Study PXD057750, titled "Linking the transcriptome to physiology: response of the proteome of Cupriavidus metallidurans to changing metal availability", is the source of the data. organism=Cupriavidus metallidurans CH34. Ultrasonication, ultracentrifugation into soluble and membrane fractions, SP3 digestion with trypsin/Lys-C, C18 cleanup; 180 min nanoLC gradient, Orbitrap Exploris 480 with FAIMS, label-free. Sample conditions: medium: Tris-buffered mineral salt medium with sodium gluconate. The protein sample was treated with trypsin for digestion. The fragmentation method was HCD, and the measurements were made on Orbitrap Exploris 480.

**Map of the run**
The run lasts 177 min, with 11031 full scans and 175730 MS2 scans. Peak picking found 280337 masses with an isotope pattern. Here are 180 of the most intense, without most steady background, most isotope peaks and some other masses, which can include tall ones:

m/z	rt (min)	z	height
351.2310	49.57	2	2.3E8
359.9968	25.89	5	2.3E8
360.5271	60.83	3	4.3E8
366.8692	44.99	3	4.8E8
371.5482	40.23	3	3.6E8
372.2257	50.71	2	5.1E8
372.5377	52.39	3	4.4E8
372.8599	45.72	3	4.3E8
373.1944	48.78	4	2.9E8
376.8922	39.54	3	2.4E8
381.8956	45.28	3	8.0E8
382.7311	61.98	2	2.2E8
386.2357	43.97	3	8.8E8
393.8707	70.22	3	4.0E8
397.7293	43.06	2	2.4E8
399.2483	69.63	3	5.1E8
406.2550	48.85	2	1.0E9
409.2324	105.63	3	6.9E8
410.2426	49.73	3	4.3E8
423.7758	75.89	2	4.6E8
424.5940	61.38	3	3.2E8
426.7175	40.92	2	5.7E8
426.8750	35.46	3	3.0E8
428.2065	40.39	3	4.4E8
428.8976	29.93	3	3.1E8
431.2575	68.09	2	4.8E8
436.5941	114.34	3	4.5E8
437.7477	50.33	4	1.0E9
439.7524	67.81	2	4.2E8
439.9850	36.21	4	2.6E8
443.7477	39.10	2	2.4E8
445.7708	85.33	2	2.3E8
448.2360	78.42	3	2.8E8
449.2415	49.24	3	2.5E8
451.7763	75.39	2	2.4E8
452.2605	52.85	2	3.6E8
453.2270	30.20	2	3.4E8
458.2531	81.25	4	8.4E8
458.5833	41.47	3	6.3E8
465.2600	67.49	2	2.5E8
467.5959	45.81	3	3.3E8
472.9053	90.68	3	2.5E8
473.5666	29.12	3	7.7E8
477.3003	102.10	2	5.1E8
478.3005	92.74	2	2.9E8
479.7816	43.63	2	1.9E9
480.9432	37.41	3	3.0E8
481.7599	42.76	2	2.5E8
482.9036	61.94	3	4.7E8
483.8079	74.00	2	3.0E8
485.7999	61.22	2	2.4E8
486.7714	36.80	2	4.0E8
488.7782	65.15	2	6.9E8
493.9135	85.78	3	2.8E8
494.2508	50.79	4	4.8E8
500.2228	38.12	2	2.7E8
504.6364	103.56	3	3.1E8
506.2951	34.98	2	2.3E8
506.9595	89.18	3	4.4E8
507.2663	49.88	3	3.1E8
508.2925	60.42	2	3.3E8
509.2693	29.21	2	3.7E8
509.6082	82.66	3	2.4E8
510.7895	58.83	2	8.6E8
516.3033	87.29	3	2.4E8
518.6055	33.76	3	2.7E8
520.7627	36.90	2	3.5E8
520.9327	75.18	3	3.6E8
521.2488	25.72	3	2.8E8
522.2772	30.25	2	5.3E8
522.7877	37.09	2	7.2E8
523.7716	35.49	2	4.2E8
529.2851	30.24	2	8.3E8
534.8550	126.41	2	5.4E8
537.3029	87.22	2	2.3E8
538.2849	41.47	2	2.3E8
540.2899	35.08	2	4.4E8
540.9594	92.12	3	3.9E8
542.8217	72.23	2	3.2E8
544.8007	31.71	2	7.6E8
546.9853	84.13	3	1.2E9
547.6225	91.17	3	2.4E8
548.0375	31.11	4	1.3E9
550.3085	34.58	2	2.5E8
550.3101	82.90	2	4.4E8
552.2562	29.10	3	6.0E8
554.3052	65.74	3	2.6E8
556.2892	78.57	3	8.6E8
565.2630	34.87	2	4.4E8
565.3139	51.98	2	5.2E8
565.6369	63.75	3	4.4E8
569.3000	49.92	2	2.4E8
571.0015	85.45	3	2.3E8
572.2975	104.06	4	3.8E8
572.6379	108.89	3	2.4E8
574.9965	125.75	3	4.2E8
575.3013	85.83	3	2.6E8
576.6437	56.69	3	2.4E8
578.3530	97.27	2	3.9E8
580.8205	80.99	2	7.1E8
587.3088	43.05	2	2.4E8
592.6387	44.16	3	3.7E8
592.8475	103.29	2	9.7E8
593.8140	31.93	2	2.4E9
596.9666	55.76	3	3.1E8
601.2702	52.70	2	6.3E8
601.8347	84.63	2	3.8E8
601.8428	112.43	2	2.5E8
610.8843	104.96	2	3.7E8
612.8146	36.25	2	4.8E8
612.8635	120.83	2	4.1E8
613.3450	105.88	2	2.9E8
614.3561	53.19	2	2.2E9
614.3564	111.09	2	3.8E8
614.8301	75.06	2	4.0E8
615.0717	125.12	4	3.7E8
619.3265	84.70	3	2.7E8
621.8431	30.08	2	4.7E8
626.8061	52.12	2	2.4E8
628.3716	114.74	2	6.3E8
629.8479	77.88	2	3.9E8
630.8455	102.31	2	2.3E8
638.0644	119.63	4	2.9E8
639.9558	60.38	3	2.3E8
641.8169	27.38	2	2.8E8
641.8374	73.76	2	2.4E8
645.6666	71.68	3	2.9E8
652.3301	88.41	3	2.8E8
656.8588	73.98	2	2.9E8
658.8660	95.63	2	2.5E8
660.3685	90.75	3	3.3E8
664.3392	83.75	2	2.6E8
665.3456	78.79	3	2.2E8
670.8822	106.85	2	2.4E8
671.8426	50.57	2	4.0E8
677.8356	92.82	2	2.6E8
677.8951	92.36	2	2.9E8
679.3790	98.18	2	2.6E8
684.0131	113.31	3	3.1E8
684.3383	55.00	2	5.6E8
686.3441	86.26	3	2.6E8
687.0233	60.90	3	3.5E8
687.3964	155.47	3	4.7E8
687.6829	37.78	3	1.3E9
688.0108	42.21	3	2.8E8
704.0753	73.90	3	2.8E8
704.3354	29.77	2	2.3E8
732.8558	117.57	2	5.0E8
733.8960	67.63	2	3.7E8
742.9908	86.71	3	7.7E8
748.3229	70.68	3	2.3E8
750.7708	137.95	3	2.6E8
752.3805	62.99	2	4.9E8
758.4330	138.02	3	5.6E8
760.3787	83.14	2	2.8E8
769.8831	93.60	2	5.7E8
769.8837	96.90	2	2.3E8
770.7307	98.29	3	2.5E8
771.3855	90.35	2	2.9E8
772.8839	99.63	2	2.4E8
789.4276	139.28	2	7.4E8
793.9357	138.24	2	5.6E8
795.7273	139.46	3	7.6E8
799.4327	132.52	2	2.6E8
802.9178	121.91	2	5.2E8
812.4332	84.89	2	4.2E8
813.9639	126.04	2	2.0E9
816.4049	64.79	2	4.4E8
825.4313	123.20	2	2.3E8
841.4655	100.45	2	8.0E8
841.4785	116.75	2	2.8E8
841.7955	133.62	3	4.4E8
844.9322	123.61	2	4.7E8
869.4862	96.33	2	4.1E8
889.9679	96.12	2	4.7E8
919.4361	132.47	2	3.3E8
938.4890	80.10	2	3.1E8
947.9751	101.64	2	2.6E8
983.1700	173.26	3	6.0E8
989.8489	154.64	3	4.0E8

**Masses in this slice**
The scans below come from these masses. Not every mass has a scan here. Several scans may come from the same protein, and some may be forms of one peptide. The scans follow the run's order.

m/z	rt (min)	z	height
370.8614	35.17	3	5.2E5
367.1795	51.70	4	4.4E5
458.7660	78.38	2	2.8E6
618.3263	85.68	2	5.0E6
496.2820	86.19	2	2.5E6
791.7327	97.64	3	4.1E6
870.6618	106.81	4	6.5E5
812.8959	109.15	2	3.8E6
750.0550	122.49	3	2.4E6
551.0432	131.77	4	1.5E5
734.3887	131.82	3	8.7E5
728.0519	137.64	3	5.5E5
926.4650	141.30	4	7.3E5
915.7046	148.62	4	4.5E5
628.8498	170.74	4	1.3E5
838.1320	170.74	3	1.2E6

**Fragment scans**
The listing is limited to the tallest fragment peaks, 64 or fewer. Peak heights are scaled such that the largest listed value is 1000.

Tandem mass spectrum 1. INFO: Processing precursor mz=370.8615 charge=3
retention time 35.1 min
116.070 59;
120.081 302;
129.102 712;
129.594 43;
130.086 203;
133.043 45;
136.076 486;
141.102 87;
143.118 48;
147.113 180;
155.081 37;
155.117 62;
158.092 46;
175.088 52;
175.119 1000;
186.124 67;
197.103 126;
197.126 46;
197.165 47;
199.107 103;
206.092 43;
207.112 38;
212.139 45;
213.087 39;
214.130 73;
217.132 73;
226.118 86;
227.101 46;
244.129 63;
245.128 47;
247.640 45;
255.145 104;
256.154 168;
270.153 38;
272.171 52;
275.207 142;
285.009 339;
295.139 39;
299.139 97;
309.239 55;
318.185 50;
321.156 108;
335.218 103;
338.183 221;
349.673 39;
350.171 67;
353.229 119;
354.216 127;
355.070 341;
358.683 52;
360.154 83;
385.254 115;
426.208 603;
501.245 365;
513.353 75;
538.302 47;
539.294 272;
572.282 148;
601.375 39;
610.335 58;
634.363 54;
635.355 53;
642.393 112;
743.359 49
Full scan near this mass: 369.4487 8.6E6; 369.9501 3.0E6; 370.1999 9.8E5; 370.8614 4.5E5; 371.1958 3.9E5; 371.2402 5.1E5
Ions assigned: 175.119: y(1)+, 338.183: y(2)+, 501.245: y(3)+, 572.282: y(4)+, 214.130: b(2)+, 426.208: b(4)+, 539.294: b(5)+, 270.153: b(5)++, 610.335: b(6)+, 158.092: y(1)-NH3+, 321.156: y(2)-NH3+, 197.103: b(2)-NH3+, 213.087: internal PD, 136.076: imm. Y
Peptide: GRPDLAYYR
Chance of being right: 0.99
Source protein: Enoyl-CoA hydratase domain-containing protein 3, mitochondrial (Rmet_3470, Q1LHN4)

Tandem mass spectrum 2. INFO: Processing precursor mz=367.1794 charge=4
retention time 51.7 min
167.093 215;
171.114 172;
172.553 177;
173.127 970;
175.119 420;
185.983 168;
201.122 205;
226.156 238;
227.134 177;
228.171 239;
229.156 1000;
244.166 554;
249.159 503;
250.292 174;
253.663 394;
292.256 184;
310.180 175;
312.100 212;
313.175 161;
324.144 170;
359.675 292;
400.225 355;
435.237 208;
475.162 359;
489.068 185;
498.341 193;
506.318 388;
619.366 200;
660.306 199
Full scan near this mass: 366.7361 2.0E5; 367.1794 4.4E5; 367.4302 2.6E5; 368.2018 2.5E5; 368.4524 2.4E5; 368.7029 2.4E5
Ions assigned: nothing assigned
Peptide: not identified

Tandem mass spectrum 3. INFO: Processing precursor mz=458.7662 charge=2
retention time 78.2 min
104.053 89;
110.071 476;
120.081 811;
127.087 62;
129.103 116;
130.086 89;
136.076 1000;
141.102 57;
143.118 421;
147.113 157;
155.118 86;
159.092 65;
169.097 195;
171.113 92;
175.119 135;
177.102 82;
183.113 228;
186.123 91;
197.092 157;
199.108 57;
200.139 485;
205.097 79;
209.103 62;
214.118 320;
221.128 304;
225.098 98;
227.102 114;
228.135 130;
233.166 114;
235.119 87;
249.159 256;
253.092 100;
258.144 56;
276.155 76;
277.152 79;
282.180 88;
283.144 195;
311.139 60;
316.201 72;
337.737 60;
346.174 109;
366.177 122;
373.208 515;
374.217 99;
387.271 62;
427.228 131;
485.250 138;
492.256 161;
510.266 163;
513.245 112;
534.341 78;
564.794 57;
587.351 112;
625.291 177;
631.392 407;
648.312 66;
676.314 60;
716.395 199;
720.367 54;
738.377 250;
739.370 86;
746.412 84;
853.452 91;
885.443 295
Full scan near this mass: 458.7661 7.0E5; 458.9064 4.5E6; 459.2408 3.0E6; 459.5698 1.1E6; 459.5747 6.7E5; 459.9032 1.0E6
Ions assigned: 175.119: y(1)+, 387.271: y(3)+, 534.341: y(4)+, 631.392: y(5)+, 316.201: y(5)++, 746.412: y(6)+, 171.113: b(2)+, 143.118: a(2)+, 258.144: a(3)+, 120.081: imm. F
Peptide: AVDPFVLR
Chance of being right: 0.99
Source protein: Enoyl-CoA hydratase domain-containing protein 3, mitochondrial (Rmet_3470, Q1LHN4)
Looks chimeric with: VNLYFLDHPEK (3+, m/z 458.91): 147.113: y(1)+, 214.118: b(2)+, 276.155: y(2)+, 373.208: y(3)+, 510.266: y(4)+, 625.291: y(5)+, 738.377: y(6)+, 885.443: y(7)+

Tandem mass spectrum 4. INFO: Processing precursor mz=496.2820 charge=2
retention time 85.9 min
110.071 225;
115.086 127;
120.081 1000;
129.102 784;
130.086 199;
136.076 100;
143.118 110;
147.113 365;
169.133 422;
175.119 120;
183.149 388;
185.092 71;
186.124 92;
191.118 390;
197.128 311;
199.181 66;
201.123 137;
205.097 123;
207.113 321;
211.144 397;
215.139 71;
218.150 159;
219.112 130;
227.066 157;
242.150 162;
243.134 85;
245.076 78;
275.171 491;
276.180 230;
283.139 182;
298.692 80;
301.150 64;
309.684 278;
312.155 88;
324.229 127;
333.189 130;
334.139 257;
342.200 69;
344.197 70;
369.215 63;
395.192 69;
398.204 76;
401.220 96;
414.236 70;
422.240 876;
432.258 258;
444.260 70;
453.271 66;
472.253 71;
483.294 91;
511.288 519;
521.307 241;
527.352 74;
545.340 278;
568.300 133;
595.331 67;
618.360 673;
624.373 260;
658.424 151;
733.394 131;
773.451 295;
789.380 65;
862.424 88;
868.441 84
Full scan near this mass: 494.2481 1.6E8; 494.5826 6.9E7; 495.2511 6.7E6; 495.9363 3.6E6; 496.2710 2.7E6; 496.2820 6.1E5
Ions assigned: 175.119: y(1)+, 333.189: y(3)+, 432.258: y(4)+, 545.340: y(5)+, 658.424: y(6)+, 773.451: y(7)+, 219.112: b(2)+, 334.139: b(3)+, 191.118: a(2)+, 342.200: internal DLL, 120.081: imm. F
Peptide: AFDLLVTGR
Chance of being right: 0.99
Source protein: Enoyl-CoA hydratase domain-containing protein 3, mitochondrial (Rmet_3470, Q1LHN4)

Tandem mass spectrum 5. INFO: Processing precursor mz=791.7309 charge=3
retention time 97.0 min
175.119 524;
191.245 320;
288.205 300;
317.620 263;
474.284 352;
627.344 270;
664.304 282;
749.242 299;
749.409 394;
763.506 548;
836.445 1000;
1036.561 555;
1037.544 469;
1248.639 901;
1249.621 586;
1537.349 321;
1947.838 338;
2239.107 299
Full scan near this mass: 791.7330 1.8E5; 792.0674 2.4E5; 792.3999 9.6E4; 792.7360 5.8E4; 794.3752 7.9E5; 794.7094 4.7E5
Ions assigned: 175.119: y(1)+, 288.205: y(2)+, 474.284: y(3)+, 749.409: y(5)+, 836.445: y(6)+, 1036.561: y(8)+, 1248.639: y(10)+, 627.344: b(7)+
Peptide: GAKPTTAPGTENPDSLSQFWIR
Chance of being right: 0.90
Source protein: Thioesterase family protein (Rmet_0145, Q1LS45)

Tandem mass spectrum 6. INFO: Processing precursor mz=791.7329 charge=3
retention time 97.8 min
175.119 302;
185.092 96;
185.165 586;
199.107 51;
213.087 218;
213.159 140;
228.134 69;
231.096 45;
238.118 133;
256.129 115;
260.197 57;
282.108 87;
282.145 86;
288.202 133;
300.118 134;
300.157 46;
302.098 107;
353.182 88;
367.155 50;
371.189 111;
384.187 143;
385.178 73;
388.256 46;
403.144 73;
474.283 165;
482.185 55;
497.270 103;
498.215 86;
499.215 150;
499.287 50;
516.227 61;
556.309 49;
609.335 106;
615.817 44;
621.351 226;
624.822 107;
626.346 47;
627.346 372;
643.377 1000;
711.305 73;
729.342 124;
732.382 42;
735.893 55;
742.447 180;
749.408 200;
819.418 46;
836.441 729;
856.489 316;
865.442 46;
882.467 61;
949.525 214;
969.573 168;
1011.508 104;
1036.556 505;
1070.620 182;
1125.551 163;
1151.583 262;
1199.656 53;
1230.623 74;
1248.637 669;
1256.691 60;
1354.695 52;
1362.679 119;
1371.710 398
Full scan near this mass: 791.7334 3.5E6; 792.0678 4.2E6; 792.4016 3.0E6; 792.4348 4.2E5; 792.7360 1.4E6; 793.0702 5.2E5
Same precursor as scan 5. The peaks in common include that scan's b(7)+, y(1)+, y(2)+, y(3)+, y(5)+, y(6)+, y(8)+ and y(10)+.
Ions assigned: 175.119: y(1)+, 288.202: y(2)+, 474.283: y(3)+, 621.351: y(4)+, 749.408: y(5)+, 836.441: y(6)+, 949.525: y(7)+, 1036.556: y(8)+, 1151.583: y(9)+, 1248.637: y(10)+, 624.822: y(10)++, 1362.679: y(11)+, 228.134: b(5)++, 556.309: b(6)+, 627.346: b(7)+, 882.467: b(10)+, 1011.508: b(11)+, 1125.551: b(12)+, 732.382: y(5)-NH3+, 819.418: y(6)-NH3+, 1230.623: y(10)-H2O+, 615.817: y(10)-H2O++, 609.335: b(7)-H2O+, 865.442: b(10)-NH3+, 185.092: internal PD-CO, 199.107: internal PT, 213.087: internal PD, 231.096: internal TE, 238.118: internal PGT-H2O, 256.129: internal PGT, 282.108: internal PDS-H2O, 282.145: internal PTT-H2O, 300.118: internal PDS, 300.157: internal PTT, 499.215: internal PGTEN
Peptide: GAKPTTAPGTENPDSLSQFWIR
Chance of being right: 0.99
Source protein: Thioesterase family protein (Rmet_0145, Q1LS45)

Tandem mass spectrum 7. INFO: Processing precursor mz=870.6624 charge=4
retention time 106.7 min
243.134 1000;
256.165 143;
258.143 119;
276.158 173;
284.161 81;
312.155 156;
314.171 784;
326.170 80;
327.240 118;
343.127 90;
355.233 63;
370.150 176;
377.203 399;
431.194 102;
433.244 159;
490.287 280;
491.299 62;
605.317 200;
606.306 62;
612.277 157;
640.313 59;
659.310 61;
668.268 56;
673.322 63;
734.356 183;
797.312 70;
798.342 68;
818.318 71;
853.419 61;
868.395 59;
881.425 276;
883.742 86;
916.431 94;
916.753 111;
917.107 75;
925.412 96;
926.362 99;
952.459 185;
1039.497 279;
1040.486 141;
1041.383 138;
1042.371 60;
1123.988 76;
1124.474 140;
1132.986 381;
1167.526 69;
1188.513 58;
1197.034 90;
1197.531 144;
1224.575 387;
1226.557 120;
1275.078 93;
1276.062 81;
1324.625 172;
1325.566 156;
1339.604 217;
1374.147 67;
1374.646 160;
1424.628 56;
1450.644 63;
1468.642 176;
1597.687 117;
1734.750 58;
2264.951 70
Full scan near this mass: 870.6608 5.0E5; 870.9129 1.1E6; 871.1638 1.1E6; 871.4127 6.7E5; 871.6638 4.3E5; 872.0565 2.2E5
Ions assigned: nothing assigned
Peptide: unidentified

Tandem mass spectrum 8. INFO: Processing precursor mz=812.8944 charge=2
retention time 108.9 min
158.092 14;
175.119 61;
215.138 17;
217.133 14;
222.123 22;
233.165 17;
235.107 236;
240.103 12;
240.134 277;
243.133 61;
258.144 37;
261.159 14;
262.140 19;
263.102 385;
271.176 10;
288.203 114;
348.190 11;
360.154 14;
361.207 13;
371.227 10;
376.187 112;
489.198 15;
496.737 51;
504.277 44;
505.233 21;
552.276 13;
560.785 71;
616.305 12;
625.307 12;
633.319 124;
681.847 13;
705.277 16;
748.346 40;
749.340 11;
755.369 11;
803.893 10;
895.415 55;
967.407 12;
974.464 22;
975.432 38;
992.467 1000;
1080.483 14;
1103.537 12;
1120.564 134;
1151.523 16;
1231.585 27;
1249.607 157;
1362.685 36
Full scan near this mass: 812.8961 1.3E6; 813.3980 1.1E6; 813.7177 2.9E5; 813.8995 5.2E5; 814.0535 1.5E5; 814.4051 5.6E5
Ions assigned: nothing assigned
Peptide: no confident match

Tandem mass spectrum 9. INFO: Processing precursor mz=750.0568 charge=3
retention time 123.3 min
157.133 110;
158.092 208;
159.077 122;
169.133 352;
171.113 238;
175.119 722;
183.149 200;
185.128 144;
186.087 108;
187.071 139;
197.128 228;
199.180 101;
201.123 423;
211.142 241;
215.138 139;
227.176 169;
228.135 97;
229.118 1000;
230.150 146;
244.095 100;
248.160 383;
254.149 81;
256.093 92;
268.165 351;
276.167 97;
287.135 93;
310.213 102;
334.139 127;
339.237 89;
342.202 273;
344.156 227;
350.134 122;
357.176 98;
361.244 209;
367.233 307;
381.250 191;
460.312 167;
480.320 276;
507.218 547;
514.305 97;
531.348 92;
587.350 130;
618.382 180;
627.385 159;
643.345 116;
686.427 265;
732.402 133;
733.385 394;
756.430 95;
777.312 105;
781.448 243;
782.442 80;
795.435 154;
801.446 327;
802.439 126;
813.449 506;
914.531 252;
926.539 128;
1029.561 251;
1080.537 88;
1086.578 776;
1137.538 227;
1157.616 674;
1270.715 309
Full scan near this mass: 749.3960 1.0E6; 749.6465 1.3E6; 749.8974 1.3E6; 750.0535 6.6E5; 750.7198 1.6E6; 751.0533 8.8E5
Ions assigned: nothing assigned
Peptide: not identified
Some peaks fit a peptide that may have been co-isolated: VELAGDLDVEALVR (2+, m/z 749.91): 175.119: y(1)+, 229.118: b(2)+, 342.202: b(3)+, 587.350: y(5)+, 801.446: y(7)+, 914.531: y(8)+, 1029.561: y(9)+, 1086.578: y(10)+, 1157.616: y(11)+

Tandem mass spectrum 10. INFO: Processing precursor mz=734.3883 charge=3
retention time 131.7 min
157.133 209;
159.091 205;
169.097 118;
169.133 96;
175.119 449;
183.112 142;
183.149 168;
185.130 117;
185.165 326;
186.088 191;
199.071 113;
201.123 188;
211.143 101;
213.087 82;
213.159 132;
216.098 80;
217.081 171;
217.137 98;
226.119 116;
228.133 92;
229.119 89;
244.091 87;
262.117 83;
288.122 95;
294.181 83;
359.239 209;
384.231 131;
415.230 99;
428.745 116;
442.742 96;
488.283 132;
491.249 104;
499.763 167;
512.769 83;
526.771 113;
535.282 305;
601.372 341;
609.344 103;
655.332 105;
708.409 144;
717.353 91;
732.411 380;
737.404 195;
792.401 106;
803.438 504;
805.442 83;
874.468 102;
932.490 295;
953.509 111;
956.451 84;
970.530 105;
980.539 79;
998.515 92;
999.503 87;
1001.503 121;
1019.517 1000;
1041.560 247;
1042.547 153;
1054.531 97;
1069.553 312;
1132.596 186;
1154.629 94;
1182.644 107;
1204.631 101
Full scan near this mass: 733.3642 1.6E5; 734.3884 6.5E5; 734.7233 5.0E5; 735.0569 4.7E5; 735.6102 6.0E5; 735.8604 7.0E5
Ions assigned: 175.119: y(1)+, 359.239: y(3)+, 488.283: y(4)+, 601.372: y(5)+, 732.411: y(6)+, 803.438: y(7)+, 932.490: y(8)+, 1019.517: y(9)+, 1132.596: y(10)+, 228.133: b(2)+, 384.231: b(3)+, 609.344: b(5)+, 737.404: b(6)+, 442.742: b(7)++, 998.515: b(8)+, 499.763: b(8)++, 1069.553: b(9)+, 535.282: b(9)++, 1182.644: b(10)+, 1001.503: y(9)-H2O+, 491.249: b(8)-NH3++, 526.771: b(9)-NH3++, 792.401: b(14)-NH3++, 1041.560: a(9)+, 157.133: internal AL-CO, 183.112: internal LS-H2O, 185.130: internal AL, 186.088: internal NA, 199.071: internal SE-H2O, 201.123: internal LS, 217.081: internal SE, 226.119: internal PQ, 262.117: internal FN
Peptide: LNRPQQFNALSEAMLEALR
Chance of being right: 0.99
Source protein: Enoyl-CoA hydratase domain-containing protein 3, mitochondrial (Rmet_3470, Q1LHN4)

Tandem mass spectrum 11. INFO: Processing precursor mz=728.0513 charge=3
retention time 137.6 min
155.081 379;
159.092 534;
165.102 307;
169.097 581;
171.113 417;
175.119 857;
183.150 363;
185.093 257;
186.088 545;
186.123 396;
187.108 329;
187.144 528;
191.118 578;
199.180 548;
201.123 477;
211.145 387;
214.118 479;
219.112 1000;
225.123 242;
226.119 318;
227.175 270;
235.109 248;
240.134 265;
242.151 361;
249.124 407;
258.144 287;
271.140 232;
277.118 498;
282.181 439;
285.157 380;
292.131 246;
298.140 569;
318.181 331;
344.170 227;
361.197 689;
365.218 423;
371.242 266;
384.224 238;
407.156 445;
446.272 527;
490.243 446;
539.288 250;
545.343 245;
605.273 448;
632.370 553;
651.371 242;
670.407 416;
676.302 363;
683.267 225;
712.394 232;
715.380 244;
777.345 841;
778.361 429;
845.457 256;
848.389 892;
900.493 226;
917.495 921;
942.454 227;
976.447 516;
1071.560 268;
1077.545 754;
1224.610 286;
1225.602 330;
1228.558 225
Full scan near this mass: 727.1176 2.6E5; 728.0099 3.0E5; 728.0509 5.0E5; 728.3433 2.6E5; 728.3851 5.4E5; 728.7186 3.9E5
Ions assigned: 175.119: y(1)+, 446.272: y(4)+, 545.343: y(5)+, 632.370: y(6)+, 365.218: y(7)++, 917.495: y(9)+, 1077.545: y(10)+, 1224.610: y(11)+, 219.112: b(2)+, 318.181: b(3)+, 845.457: b(9)+, 712.394: y(7)-NH3+, 900.493: y(9)-NH3+, 191.118: a(2)+, 240.134: internal AVS-H2O, 258.144: internal AVS, 271.140: internal NVG, 285.157: internal GIN, 384.224: internal GINV
Peptide: FAVSGINVGLFC(cam)STPSVALSR
Chance of being right: 0.99
Source protein: Enoyl-CoA hydratase domain-containing protein 3, mitochondrial (Rmet_3470, Q1LHN4)

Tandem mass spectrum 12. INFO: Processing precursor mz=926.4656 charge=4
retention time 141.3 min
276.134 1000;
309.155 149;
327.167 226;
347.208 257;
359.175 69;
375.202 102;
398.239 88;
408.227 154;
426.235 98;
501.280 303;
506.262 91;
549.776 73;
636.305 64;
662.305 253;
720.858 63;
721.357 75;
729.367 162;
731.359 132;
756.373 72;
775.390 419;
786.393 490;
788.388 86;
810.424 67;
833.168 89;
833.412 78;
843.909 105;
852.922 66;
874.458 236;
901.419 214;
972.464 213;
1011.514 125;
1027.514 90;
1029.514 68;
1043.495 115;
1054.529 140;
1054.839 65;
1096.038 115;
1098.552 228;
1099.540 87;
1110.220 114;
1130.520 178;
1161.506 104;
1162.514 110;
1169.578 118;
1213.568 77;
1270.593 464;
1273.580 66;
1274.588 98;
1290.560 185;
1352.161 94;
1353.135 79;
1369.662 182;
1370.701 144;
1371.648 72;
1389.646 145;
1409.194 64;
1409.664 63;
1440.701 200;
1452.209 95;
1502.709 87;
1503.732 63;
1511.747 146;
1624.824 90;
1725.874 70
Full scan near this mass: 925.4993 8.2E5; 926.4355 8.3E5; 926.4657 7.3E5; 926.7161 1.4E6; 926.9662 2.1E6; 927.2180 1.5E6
Ions assigned: 662.305: y(6)+, 775.390: y(7)+, 874.458: y(8)+, 1011.514: y(9)+, 506.262: y(9)++, 1098.552: y(10)+, 549.776: y(10)++, 1213.568: y(11)+, 1270.593: y(12)+, 1369.662: y(13)+, 1440.701: y(14)+, 720.858: y(14)++, 1511.747: y(15)+, 756.373: y(15)++, 1624.824: y(16)+, 1725.874: y(17)+, 1027.514: y(21)++, 1096.038: y(22)++, 1169.578: y(23)++, 1352.161: y(26)++, 1452.209: y(28)++, 1110.220: y(33)+++, 276.134: b(3)+, 375.202: b(4)+, 347.208: a(4)+, 327.167: internal PAGT, 426.235: internal PAGTV, 721.357: y(14)++ M+1
Peptide: AGFVPAGTVSLTTYFHADAATLAAVGDSHVLGC(cam)AQAR
Chance of being right: 0.99
Source protein: Thioesterase family protein (Rmet_0145, Q1LS45)
Looks chimeric with: NMITGAAQMDGAILVC(cam)SAADGPMPQTR (3+, m/z 926.10): 359.175: b(3)+, 501.280: y(4)+, 729.367: y(6)+, 786.393: y(7)+, 901.419: y(8)+, 972.464: y(9)+, 1043.495: y(10)+, 1130.520: y(11)+, 1161.506: b(12)+, 1274.588: b(13)+, 1290.560: y(12)+, 1502.709: y(14)+

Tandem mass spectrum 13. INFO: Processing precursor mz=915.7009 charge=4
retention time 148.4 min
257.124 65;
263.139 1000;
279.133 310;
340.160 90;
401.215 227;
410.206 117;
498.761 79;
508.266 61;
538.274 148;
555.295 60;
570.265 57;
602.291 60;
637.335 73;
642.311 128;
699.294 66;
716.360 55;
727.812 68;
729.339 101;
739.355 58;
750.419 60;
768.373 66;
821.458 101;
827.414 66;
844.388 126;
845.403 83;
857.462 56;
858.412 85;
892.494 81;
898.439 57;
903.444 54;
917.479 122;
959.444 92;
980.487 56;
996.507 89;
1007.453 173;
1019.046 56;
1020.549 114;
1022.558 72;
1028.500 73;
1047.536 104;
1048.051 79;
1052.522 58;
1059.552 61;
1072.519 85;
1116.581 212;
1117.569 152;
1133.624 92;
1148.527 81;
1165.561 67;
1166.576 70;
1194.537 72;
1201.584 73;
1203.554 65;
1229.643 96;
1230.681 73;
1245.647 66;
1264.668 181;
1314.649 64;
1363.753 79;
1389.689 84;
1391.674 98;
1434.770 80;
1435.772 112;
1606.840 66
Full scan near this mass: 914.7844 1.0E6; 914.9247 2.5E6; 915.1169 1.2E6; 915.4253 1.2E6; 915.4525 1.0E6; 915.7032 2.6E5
Ions assigned: 401.215: y(3)+, 538.274: y(4)+, 637.335: y(5)+, 750.419: y(6)+, 821.458: y(7)+, 892.494: y(8)+, 1020.549: y(9)+, 1133.624: y(10)+, 1264.668: y(11)+, 1363.753: y(12)+, 1434.770: y(13)+, 1606.840: y(15)+, 263.139: b(2)+, 844.388: b(8)+, 1007.453: b(9)+, 727.812: b(12)++, 1435.772: y(13)+ M+1
Peptide: YVGHTSQAYWNM(ox)IGPFGGATAAVMLQAALVHPER
Chance of being right: 0.90
Source protein: Thioesterase family protein (Rmet_0145, Q1LS45)

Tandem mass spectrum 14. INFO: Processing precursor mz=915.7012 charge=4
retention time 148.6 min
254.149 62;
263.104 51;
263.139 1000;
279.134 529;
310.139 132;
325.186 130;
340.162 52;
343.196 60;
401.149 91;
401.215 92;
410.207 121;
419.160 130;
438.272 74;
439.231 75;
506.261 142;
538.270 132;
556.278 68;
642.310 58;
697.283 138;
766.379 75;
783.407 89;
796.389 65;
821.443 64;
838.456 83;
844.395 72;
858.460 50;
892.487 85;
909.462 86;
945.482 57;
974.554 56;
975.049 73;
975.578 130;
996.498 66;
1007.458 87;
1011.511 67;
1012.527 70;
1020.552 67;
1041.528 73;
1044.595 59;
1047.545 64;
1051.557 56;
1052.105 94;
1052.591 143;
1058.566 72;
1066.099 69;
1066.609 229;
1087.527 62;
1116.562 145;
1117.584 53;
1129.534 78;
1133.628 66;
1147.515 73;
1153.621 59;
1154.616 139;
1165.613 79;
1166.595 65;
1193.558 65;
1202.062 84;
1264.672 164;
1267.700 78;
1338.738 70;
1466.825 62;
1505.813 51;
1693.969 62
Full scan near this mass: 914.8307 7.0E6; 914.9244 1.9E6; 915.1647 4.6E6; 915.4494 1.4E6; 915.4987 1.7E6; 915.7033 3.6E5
The same precursor as scan 13 and at about the same time. The peaks in common include that scan's b(9)+, y(3)+, y(4)+, y(7)+, y(8)+, y(9)+, y(10)+ and y(11)+.
Ions assigned: 401.215: y(3)+, 538.270: y(4)+, 821.443: y(7)+, 892.487: y(8)+, 1020.552: y(9)+, 1133.628: y(10)+, 1264.672: y(11)+, 1505.813: y(14)+, 263.139: b(2)+, 844.395: b(8)+, 1007.458: b(9)+, 1193.558: b(10)+, 343.196: internal TAAV
Peptide: YVGHTSQAYWNM(ox)IGPFGGATAAVMLQAALVHPER
Chance of being right: 0.90
Source protein: Thioesterase family protein (Rmet_0145, Q1LS45)

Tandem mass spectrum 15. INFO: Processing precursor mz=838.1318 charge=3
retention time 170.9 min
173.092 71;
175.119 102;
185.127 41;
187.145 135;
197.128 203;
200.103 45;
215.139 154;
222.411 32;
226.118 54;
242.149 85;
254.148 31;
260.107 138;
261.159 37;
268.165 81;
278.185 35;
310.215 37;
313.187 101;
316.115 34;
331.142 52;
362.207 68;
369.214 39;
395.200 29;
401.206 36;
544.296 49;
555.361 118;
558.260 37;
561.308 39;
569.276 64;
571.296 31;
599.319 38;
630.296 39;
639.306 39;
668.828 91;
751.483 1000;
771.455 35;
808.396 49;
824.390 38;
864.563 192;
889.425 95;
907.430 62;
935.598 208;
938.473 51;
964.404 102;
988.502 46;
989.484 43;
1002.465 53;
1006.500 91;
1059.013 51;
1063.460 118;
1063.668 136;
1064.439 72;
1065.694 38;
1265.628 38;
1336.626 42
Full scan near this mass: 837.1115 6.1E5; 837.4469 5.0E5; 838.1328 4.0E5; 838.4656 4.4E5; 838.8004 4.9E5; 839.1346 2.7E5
Ions assigned: 175.119: y(1)+, 555.361: y(5)+, 278.185: y(5)++, 751.483: y(7)+, 864.563: y(8)+, 935.598: y(9)+, 1063.668: y(10)+, 215.139: b(2)+, 362.207: b(3)+, 561.308: b(5)+, 907.430: b(8)+, 1006.500: b(9)+, 1336.626: b(12)+, 197.128: b(2)-H2O+, 889.425: b(8)-H2O+, 988.502: b(9)-H2O+, 989.484: b(9)-NH3+, 187.145: a(2)+, 185.127: internal AI, 200.103: internal AQ, 242.149: internal IQ, 260.107: internal MQ, 261.159: internal LF, 313.187: internal QAI, 331.142: internal MQA
Peptide: TLFAQC(cam)SVVMQAIQALPVPVIAR
Chance of being right: 0.99
Source protein: Enoyl-CoA hydratase domain-containing protein 3, mitochondrial (Rmet_3470, Q1LHN4)

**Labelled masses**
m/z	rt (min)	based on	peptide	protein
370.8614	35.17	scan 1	GRPDLAYYR	Enoyl-CoA hydratase domain-containing protein 3, mitochondrial (Q1LHN4)
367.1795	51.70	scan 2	unlabelled	-
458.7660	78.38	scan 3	AVDPFVLR	Enoyl-CoA hydratase domain-containing protein 3, mitochondrial (Q1LHN4)
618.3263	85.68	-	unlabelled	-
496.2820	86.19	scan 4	AFDLLVTGR	Enoyl-CoA hydratase domain-containing protein 3, mitochondrial (Q1LHN4)
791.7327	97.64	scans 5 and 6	GAKPTTAPGTENPDSLSQFWIR	Thioesterase family protein (Q1LS45)
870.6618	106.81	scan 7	unlabelled	-
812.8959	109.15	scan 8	unlabelled	-
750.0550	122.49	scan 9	unlabelled	-
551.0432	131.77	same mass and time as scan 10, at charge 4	LNRPQQFNALSEAMLEALR	Enoyl-CoA hydratase domain-containing protein 3, mitochondrial (Q1LHN4)
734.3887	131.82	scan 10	LNRPQQFNALSEAMLEALR	Enoyl-CoA hydratase domain-containing protein 3, mitochondrial (Q1LHN4)
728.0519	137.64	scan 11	FAVSGINVGLFC(cam)STPSVALSR	Enoyl-CoA hydratase domain-containing protein 3, mitochondrial (Q1LHN4)
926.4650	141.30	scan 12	AGFVPAGTVSLTTYFHADAATLAAVGDSHVLGC(cam)AQAR	Thioesterase family protein (Q1LS45)
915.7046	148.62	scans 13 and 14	YVGHTSQAYWNM(ox)IGPFGGATAAVMLQAALVHPER	Thioesterase family protein (Q1LS45)
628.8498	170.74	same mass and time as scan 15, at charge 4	TLFAQC(cam)SVVMQAIQALPVPVIAR	Enoyl-CoA hydratase domain-containing protein 3, mitochondrial (Q1LHN4)
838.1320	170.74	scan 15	TLFAQC(cam)SVVMQAIQALPVPVIAR	Enoyl-CoA hydratase domain-containing protein 3, mitochondrial (Q1LHN4)

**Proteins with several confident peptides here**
- Scans 1, 3, 4, 10, 11 and 15: 6 peptides of Enoyl-CoA hydratase domain-containing protein 3, mitochondrial (Rmet_3470, Q1LHN4). These scans cover residues 9-16, 27-45, 80-111, 138-158 and 165-173 of its 266 residues.
- Scans 5, 6, 12, 13 and 14: 3 peptides of Thioesterase family protein (Rmet_0145, Q1LS45). These scans cover residues 23-56, 155-176 and 204-240 of its 272 residues.